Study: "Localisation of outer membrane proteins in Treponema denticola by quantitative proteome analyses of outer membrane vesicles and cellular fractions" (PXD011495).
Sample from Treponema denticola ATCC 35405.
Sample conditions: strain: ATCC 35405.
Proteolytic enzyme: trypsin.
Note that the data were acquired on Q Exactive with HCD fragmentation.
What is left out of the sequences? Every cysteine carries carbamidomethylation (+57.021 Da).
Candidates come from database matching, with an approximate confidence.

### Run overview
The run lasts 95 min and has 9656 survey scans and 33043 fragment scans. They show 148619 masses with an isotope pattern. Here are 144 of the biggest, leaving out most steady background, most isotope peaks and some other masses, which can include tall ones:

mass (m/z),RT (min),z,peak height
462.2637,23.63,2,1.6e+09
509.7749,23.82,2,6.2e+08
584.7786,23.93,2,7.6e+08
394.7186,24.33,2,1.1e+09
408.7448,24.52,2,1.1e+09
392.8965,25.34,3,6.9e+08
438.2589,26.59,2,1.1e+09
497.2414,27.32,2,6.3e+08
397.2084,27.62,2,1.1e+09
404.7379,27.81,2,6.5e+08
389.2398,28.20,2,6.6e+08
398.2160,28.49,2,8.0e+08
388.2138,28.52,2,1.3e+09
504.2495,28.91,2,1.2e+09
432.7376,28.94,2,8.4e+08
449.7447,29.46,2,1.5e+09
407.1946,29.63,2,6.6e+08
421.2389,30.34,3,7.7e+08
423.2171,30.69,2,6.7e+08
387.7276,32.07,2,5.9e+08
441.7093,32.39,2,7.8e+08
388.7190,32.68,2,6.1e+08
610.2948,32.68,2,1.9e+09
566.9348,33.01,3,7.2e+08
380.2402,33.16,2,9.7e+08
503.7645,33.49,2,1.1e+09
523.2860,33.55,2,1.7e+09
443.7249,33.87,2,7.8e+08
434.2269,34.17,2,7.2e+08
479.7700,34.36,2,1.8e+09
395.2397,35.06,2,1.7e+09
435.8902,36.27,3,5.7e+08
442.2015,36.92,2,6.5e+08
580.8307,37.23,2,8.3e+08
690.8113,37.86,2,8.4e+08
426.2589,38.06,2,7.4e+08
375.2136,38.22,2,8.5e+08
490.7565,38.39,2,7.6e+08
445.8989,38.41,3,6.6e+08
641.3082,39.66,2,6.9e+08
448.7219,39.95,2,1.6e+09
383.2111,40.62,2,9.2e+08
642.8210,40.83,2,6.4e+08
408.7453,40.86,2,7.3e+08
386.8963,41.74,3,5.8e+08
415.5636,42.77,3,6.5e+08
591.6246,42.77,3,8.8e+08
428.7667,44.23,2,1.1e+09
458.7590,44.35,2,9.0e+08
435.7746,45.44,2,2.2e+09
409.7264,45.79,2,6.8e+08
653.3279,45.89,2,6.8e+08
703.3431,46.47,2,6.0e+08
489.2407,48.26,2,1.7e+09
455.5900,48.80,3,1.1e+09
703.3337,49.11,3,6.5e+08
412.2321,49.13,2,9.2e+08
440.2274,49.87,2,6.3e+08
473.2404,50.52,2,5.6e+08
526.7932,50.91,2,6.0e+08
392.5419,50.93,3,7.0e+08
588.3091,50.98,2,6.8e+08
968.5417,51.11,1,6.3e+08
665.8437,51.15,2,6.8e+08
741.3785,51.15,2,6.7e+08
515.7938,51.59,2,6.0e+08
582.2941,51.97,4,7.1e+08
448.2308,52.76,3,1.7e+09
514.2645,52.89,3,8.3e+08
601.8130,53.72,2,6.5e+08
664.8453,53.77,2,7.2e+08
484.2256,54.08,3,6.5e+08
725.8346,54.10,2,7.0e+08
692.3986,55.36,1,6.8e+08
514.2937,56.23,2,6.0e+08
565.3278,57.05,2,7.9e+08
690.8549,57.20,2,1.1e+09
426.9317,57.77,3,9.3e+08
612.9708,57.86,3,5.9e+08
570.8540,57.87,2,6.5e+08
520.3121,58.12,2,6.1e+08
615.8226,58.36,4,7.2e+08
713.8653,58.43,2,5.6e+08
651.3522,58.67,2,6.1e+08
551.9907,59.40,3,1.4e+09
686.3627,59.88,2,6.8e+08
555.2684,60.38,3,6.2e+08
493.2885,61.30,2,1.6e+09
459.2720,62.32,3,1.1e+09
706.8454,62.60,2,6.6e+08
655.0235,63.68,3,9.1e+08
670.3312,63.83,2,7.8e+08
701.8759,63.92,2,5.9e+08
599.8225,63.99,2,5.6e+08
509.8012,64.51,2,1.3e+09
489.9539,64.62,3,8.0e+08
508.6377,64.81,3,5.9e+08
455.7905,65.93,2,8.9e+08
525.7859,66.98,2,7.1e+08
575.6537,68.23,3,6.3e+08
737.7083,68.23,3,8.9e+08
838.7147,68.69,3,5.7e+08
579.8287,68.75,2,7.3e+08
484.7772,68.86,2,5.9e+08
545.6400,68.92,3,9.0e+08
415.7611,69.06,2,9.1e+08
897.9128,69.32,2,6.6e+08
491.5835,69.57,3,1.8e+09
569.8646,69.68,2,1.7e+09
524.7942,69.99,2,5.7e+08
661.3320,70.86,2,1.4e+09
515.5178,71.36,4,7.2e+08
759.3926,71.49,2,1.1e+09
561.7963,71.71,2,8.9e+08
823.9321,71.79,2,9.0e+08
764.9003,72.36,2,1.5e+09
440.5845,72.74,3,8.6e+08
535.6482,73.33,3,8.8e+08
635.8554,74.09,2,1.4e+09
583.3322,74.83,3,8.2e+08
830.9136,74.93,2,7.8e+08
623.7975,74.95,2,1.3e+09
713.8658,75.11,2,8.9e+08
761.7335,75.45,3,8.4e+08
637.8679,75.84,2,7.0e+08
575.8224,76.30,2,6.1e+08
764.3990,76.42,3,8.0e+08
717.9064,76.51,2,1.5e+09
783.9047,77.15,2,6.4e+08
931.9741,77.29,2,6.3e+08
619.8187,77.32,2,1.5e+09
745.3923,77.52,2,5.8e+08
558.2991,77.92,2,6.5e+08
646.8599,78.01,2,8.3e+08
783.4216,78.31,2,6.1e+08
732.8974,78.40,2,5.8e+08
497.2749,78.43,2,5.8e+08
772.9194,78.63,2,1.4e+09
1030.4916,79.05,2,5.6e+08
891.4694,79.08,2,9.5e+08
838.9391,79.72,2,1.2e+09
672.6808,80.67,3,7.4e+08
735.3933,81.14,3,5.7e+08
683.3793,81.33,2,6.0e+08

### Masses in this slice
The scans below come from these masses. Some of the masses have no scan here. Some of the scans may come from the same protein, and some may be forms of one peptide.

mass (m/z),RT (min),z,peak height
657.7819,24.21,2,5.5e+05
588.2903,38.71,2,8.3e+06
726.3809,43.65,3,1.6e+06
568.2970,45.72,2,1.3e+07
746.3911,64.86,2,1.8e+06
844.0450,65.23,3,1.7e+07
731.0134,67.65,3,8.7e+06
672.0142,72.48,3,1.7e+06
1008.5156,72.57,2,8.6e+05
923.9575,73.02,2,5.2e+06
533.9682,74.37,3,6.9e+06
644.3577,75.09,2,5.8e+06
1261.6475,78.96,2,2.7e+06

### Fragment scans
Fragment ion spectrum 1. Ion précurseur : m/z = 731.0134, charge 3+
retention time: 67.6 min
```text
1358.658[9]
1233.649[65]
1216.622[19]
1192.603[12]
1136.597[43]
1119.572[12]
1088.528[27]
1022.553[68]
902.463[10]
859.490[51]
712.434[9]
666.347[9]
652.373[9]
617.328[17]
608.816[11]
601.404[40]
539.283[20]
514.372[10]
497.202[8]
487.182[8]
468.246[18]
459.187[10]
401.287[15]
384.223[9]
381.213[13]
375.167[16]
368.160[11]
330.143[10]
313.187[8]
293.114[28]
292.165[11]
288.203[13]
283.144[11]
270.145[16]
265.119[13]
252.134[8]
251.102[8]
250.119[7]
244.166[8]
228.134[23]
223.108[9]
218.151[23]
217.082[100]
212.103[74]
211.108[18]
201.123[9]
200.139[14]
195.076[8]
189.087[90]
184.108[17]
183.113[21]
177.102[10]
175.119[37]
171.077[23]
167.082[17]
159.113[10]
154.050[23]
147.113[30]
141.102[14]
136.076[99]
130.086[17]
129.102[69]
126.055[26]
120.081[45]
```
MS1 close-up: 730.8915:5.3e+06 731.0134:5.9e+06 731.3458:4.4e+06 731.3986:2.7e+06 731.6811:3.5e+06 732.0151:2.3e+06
Explained peaks: 147.113 = y1, 218.151 = y2, 381.213 = y3, 468.246 = y4, 539.283 = y5, 270.145 = y5²⁺, 652.373 = y6, 902.463 = y8, 1088.528 = y10, 1216.622 = y11, 608.816 = y11²⁺, 217.082 = b2, 129.102 = y1-H2O, 130.086 = y1-NH3, 200.139 = y2-H2O, 201.123 = y2-NH3, 189.087 = a2, 368.160 = int GFY, 497.202 = int GFYE, 120.081 = immonium F, 136.076 = immonium Y
Likeliest peptide: SEVGFYEYKGESYIASYAK 99%

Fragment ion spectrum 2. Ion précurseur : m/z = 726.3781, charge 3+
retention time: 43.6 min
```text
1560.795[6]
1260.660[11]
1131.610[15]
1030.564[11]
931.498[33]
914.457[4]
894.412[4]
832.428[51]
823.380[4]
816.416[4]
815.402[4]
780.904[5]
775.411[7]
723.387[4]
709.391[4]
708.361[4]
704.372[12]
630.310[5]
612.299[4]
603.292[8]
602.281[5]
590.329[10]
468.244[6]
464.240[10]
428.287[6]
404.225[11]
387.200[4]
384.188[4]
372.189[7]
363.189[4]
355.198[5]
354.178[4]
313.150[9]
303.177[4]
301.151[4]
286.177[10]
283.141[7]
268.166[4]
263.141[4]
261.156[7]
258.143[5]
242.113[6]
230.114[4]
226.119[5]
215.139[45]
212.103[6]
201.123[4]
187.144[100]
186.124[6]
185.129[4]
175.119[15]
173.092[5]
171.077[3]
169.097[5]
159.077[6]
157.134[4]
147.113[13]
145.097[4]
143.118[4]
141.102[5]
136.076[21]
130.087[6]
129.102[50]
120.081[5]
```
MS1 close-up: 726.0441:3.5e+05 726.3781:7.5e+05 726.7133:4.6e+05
Explained peaks: 175.119 = y1, 303.177 = y2, 404.225 = y3, 590.329 = y5, 704.372 = y6, 775.411 = y7, 832.428 = y8, 931.498 = y9, 1030.564 = y10, 1131.610 = y11, 1260.660 = y12, 723.387 = y14²⁺, 1560.795 = y15, 780.904 = y15²⁺, 816.416 = y16²⁺, 215.139 = b2, 286.177 = b3, 387.200 = y3-NH3, 815.402 = y8-NH3, 914.457 = y9-NH3, 268.166 = b3-H2O, 355.198 = b4-H2O, 187.144 = a2, 145.097 = int AT-CO, 157.134 = int LA-CO, 159.077 = int AS, 173.092 = int AT, 185.129 = int LA, 186.124 = int GK, 201.123 = int TV, 212.103 = int TQ-H2O, 230.114 = int TQ, 258.143 = int KE, 301.151 = int DGK, 372.189 = int ADGK
Likeliest peptide: TLASATADGKETVVGANSVTQR via the M+1 peak 99%

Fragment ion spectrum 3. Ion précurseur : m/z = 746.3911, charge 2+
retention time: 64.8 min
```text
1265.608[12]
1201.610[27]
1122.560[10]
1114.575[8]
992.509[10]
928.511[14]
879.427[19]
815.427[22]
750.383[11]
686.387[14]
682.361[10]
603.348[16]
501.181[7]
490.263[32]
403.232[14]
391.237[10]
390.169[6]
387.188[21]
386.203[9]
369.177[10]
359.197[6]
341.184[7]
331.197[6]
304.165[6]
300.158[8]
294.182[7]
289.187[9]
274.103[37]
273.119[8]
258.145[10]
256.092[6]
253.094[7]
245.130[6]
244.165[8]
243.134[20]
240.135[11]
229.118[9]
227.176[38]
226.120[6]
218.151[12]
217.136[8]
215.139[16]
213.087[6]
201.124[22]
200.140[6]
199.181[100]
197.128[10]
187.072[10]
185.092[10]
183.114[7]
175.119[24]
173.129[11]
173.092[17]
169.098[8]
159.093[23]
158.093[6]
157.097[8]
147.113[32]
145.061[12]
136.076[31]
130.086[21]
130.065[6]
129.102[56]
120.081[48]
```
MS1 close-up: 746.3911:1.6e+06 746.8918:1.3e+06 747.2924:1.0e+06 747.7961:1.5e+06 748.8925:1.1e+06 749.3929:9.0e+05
Explained peaks: 147.113 = y1, 218.151 = y2, 289.187 = y3, 403.232 = y4, 490.263 = y5, 603.348 = y6, 750.383 = y7, 879.427 = y8, 992.509 = y9, 1265.608 = y12, 227.176 = b2, 129.102 = y1-H2O, 130.086 = y1-NH3, 200.140 = y2-H2O, 201.124 = y2-NH3, 386.203 = y4-NH3, 686.387 = y7-CH4SO, 815.427 = y8-CH4SO, 928.511 = y9-CH4SO, 1114.575 = y11-CH4SO, 1201.610 = y12-CH4SO, 199.181 = a2, 240.135 = int LSG-H2O, 256.092 = int SGE-H2O, 258.145 = int LSG, 273.119 = int SNA, 274.103 = int SGE, 300.158 = int GEI, 387.188 = int LSGE, 390.169 = int IEM[+15.9949]
Likeliest peptide: ILSGEIEM[+15.9949]LSNAAK 99%

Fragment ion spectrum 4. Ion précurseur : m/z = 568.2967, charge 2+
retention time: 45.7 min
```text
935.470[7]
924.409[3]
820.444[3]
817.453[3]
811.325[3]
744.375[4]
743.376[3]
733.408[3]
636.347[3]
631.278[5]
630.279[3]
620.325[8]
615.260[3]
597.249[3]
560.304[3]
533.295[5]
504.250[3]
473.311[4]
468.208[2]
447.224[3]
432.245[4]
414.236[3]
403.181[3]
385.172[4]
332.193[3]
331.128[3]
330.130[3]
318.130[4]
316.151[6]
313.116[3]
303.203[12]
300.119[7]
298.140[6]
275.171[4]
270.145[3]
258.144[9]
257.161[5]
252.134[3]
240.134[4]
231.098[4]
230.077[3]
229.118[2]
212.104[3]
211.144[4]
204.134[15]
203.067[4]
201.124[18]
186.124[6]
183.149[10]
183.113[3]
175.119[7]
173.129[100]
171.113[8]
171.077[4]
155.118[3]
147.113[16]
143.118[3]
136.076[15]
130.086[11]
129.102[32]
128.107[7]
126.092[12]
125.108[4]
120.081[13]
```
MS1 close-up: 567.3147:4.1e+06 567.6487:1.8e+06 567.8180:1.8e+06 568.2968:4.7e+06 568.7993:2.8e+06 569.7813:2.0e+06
Explained peaks: 147.113 = y1, 204.134 = y2, 303.203 = y3, 432.245 = y4, 533.295 = y5, 620.325 = y6, 733.408 = y7, 820.444 = y8, 935.470 = y9, 201.124 = b2, 316.151 = b3, 403.181 = b4, 129.102 = y1-H2O, 130.086 = y1-NH3, 186.124 = y2-H2O, 414.236 = y4-H2O, 258.144 = y5-H2O²⁺, 183.113 = b2-H2O, 298.140 = b3-H2O, 385.172 = b4-H2O, 173.129 = a2, 203.067 = int DS, 229.118 = int ID, 231.098 = int TE, 300.119 = int STE-H2O, 318.130 = int STE
Likeliest peptide: SIDSLSTEVGK 99%

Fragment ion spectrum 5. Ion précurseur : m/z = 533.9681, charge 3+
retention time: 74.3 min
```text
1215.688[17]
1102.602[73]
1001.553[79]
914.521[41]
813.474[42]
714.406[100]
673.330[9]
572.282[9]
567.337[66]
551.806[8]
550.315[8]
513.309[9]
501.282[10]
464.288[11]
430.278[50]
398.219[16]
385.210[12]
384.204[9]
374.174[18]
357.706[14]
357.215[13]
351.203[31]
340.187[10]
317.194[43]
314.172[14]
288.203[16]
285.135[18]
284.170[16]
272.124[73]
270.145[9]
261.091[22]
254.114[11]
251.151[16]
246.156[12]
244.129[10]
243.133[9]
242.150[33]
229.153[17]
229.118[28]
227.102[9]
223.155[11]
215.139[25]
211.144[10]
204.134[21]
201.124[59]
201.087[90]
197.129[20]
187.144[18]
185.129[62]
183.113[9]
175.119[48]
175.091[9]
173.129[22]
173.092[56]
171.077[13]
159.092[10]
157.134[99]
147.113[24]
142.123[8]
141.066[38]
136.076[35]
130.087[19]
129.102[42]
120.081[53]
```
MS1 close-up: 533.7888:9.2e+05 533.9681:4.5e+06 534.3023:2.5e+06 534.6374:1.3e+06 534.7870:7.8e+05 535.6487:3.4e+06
Explained peaks: nothing assigned
Likeliest peptide: no confident match

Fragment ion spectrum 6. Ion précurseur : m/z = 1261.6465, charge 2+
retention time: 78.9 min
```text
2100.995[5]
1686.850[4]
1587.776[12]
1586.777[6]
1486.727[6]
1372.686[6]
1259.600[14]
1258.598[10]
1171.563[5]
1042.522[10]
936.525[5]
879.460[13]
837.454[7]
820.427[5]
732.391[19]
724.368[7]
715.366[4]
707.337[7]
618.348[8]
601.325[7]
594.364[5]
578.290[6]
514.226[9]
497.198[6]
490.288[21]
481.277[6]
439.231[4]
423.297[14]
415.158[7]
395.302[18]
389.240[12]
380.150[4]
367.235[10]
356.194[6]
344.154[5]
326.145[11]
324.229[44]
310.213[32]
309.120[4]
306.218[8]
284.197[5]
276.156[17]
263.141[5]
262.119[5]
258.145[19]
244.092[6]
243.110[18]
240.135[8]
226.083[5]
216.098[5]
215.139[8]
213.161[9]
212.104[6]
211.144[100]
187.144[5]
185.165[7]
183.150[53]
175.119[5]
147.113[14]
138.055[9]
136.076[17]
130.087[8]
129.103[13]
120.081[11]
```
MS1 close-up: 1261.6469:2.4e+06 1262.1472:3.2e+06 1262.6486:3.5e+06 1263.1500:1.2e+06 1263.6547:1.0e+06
Explained peaks: 147.113 = y1, 276.156 = y2, 389.240 = y3, 490.288 = y4, 618.348 = y5, 732.391 = y6, 879.460 = y7, 1042.522 = y8, 1171.563 = y9, 1258.598 = y10, 1586.777 = y13, 211.144 = b2, 324.229 = b3, 423.297 = b4, 594.364 = b6, 837.454 = b8, 936.525 = b9, 129.103 = y1-H2O, 130.087 = y1-NH3, 258.145 = y2-H2O, 601.325 = y5-NH3, 715.366 = y6-NH3, 306.218 = b3-H2O, 820.427 = b8-NH3, 183.150 = a2, 395.302 = a4, 185.165 = int LV-CO, 187.144 = int TI-CO, 213.161 = int LV, 215.139 = int TI, 216.098 = int TN, 226.083 = int NE-H2O, 243.110 = int NQ, 244.092 = int NE, 262.119 = int FN, 310.213 = int PLV, 367.235 = int PLVG, 415.158 = int GNNE, 481.277 = int PLVGN, 120.081 = immonium F, 136.076 = immonium Y, 1259.600 = y10 iso1
Likeliest peptide: LPLVGNNEVTNLSEYFNQTIEK 99%

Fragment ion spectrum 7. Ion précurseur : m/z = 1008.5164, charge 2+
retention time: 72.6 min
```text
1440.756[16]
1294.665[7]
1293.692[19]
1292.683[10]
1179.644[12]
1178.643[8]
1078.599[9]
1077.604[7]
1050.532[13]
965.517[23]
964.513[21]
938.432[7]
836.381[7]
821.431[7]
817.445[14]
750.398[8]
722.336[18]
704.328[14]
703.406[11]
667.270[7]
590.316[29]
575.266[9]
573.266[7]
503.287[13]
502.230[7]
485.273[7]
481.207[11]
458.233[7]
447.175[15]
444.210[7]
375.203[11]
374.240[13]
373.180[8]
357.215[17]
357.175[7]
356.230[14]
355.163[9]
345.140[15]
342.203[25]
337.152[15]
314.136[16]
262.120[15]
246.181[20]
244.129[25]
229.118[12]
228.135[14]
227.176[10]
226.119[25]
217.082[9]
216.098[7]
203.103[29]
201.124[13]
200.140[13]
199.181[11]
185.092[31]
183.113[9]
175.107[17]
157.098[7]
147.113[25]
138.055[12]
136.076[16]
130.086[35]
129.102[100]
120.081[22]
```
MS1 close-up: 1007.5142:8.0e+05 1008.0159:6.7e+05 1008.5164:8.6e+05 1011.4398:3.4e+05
Explained peaks: 147.113 = y1, 246.181 = y2, 374.240 = y3, 503.287 = y4, 590.316 = y5, 703.406 = y6, 817.445 = y7, 964.513 = y8, 1077.604 = y9, 1178.643 = y10, 1292.683 = y11, 203.103 = b2, 447.175 = b4, 575.266 = b5, 722.336 = b6, 836.381 = b7, 129.102 = y1-H2O, 130.086 = y1-NH3, 356.230 = y3-H2O, 357.215 = y3-NH3, 485.273 = y4-H2O, 185.092 = b2-H2O, 314.136 = b3-H2O, 704.328 = b6-H2O, 175.107 = a2, 183.113 = int LS-H2O, 200.140 = int NL-CO, 201.124 = int LS, 216.098 = int NT, 217.082 = int SE, 228.135 = int NL, 244.129 = int DK, 262.120 = int FN, 345.140 = int SEQ, 357.175 = int EQV, 375.203 = int IFN, 444.210 = int NLSE, 120.081 = immonium F, 965.517 = y8 iso1, 1078.599 = y9 iso1, 1179.644 = y10 iso1, 1293.692 = y11 iso1
Likeliest peptide: TTEDKFNTIFNLSEQVK via the M+2 peak 99%

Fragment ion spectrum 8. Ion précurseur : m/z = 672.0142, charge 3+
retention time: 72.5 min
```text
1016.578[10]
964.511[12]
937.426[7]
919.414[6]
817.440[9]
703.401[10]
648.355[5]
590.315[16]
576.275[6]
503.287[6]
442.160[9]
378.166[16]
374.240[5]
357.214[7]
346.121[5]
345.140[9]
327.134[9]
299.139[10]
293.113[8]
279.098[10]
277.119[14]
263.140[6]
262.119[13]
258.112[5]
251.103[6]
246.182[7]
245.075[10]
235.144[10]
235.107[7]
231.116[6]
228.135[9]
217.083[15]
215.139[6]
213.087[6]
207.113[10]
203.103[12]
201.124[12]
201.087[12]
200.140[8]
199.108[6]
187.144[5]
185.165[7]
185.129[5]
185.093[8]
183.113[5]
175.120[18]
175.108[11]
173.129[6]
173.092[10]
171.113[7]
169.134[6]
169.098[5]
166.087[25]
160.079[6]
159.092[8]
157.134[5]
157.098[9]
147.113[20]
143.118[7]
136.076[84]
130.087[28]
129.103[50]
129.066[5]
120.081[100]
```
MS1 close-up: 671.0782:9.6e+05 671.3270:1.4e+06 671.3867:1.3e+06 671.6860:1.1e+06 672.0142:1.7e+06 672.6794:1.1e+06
Explained peaks: 147.113 = y1, 246.182 = y2, 374.240 = y3, 503.287 = y4, 590.315 = y5, 703.401 = y6, 817.440 = y7, 964.511 = y8, 203.103 = b2, 937.426 = b8, 129.103 = y1-H2O, 130.087 = y1-NH3, 357.214 = y3-NH3, 185.093 = b2-H2O, 919.414 = b8-H2O, 175.108 = a2, 345.140 = int SEQ, 120.081 = immonium F
Likeliest peptide: TTEDKFNTIFNLSEQVK 90%

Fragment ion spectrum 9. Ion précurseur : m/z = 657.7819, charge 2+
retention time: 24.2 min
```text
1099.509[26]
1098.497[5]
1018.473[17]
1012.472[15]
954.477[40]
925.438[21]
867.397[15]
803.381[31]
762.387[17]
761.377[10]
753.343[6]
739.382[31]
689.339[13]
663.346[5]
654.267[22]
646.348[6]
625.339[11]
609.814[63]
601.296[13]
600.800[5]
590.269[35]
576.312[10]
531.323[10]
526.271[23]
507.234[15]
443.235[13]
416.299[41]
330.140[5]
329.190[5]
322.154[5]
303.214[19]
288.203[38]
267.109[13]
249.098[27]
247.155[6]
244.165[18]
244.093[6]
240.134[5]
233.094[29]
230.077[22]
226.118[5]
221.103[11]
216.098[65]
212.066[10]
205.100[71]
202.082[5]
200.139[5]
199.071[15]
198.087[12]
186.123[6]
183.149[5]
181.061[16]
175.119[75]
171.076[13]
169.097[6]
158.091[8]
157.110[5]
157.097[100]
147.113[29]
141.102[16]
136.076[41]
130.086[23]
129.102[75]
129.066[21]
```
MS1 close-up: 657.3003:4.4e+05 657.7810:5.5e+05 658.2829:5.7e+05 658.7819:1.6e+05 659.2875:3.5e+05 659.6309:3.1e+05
Explained peaks: 175.119 = y1, 322.154 = y2, 507.234 = y4, 654.267 = y5, 753.343 = y6, 867.397 = y7, 233.094 = b2, 157.110 = y1-H2O, 158.091 = y1-NH3, 443.235 = y4-CH4SO, 590.269 = y5-CH4SO, 689.339 = y6-CH4SO, 803.381 = y7-CH4SO, 1018.473 = y9-CH4SO, 205.100 = a2
Likeliest peptide: TMSQNVM[+15.9949]NAM[+15.9949]R 99%

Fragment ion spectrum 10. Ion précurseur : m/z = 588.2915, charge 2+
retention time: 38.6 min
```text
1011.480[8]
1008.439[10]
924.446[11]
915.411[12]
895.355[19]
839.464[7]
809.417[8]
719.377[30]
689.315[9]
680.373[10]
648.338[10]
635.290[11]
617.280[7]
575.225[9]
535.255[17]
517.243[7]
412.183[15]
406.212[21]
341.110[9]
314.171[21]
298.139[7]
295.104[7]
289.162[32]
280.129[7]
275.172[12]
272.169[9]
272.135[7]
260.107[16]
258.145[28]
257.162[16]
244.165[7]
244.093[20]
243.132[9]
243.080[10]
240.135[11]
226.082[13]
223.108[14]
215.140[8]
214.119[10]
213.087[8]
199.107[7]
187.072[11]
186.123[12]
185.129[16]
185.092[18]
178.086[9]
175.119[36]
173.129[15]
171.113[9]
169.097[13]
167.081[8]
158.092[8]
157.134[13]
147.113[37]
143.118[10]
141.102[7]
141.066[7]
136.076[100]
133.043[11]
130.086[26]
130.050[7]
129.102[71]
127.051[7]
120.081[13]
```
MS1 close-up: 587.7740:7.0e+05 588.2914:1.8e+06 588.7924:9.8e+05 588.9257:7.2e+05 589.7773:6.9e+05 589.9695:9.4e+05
Explained peaks: 147.113 = y1, 275.172 = y2, 406.212 = y3, 535.255 = y4, 648.338 = y5, 719.377 = y6, 244.093 = b3, 129.102 = y1-H2O, 130.086 = y1-NH3, 257.162 = y2-H2O, 258.145 = y2-NH3, 517.243 = y4-H2O, 226.082 = b3-H2O, 341.110 = b4-NH3, 314.171 = int AIE
Likeliest peptide: GGENVAIEMQK 99%

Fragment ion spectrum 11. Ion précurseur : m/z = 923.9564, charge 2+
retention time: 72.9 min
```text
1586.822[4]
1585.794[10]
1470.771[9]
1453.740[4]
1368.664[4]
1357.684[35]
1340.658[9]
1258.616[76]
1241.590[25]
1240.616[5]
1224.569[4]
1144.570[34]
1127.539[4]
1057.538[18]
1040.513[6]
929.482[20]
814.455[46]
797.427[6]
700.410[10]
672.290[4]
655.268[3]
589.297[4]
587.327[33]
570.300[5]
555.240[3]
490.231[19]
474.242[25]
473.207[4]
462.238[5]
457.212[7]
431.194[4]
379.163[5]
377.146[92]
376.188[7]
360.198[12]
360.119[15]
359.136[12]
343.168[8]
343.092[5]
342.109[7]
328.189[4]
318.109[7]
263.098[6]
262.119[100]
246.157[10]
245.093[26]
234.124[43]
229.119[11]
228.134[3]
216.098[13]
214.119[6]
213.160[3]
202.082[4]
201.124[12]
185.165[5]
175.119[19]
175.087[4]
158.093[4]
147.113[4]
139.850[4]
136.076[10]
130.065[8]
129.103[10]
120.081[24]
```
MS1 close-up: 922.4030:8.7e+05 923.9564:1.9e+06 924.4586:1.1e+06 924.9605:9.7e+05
Explained peaks: 175.119 = y1, 246.157 = y2, 360.198 = y3, 474.242 = y4, 587.327 = y5, 700.410 = y6, 814.455 = y7, 929.482 = y8, 1057.538 = y9, 1144.570 = y10, 1258.616 = y11, 1357.684 = y12, 1470.771 = y13, 1585.794 = y14, 262.119 = b2, 377.146 = b3, 490.231 = b4, 589.297 = b5, 158.093 = y1-NH3, 457.212 = y4-NH3, 570.300 = y5-NH3, 797.427 = y7-NH3, 1040.513 = y9-NH3, 1127.539 = y10-NH3, 1241.590 = y11-NH3, 1340.658 = y12-NH3, 1453.740 = y13-NH3, 245.093 = b2-NH3, 359.136 = b3-H2O, 360.119 = b3-NH3, 473.207 = b4-NH3, 234.124 = a2, 462.238 = a4, 185.165 = int LV-CO, 201.124 = int DL-CO, 202.082 = int NS, 213.160 = int LV, 214.119 = int VN, 216.098 = int SQ, 228.134 = int NI, 229.119 = int DL, 328.189 = int DLV, 376.188 = int FDL, 120.081 = immonium F
Likeliest peptide: NFDLVNSQDNILNNAR 99%

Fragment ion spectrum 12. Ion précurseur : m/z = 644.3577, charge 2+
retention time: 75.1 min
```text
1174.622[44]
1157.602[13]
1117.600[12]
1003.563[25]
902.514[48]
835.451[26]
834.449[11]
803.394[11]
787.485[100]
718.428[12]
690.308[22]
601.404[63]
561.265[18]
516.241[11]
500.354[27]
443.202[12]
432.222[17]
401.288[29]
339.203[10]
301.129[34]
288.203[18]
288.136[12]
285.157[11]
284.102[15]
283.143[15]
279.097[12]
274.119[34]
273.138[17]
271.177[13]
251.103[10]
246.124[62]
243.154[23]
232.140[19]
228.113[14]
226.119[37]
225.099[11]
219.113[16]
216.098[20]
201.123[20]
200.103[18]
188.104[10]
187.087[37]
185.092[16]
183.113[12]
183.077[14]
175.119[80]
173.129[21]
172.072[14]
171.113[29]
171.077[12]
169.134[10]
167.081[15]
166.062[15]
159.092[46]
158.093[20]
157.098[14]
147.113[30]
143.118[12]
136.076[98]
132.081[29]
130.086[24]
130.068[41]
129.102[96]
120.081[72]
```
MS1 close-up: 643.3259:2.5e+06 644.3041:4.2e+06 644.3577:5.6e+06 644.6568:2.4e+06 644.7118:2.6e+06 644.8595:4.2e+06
Explained peaks: 175.119 = y1, 288.203 = y2, 401.288 = y3, 500.354 = y4, 601.404 = y5, 787.485 = y6, 902.514 = y7, 1003.563 = y8, 1117.600 = y9, 1174.622 = y10, 171.113 = b2, 285.157 = b3, 158.093 = y1-NH3, 271.177 = y2-NH3, 1157.602 = y10-NH3, 143.118 = a2, 159.092 = immonium W
Likeliest peptide: IGNTDWTVIIR 99%

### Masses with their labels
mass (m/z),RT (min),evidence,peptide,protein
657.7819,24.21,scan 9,TMSQNVM[+15.9949]NAM[+15.9949]R,Methyl-accepting chemotaxis protein (Q73NZ1)
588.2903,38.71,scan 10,GGENVAIEMQK,Methyl-accepting chemotaxis protein (Q73NZ1)
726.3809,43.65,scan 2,TLASATADGKETVVGANSVTQR via the M+1 peak,Methyl-accepting chemotaxis protein (Q73NZ1)
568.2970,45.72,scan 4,SIDSLSTEVGK,Methyl-accepting chemotaxis protein (Q73NZ1)
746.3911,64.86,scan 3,ILSGEIEM[+15.9949]LSNAAK,Methyl-accepting chemotaxis protein (Q73NZ1)
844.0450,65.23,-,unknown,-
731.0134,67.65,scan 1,SEVGFYEYKGESYIASYAK,Methyl-accepting chemotaxis protein (Q73NZ1)
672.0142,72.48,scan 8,TTEDKFNTIFNLSEQVK,Methyl-accepting chemotaxis protein (Q73NZ1)
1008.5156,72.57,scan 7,TTEDKFNTIFNLSEQVK via the M+2 peak,Methyl-accepting chemotaxis protein (Q73NZ1)
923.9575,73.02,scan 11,NFDLVNSQDNILNNAR,Methyl-accepting chemotaxis protein (Q73NZ1)
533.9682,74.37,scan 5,unknown,-
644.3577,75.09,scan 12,IGNTDWTVIIR,Methyl-accepting chemotaxis protein (Q73NZ1)
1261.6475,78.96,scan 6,LPLVGNNEVTNLSEYFNQTIEK,Methyl-accepting chemotaxis protein (Q73NZ1)

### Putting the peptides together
- Scans 1, 2, 3, 4, 6, 7, 8, 9, 10, 11 and 12: 10 peptides of Methyl-accepting chemotaxis protein (TDE_1009, Q73NZ1). These scans cover residues 208-223, 244-273, 337-358, 470-491, 561-602, 635-645 and 684-694 of its 697 residues.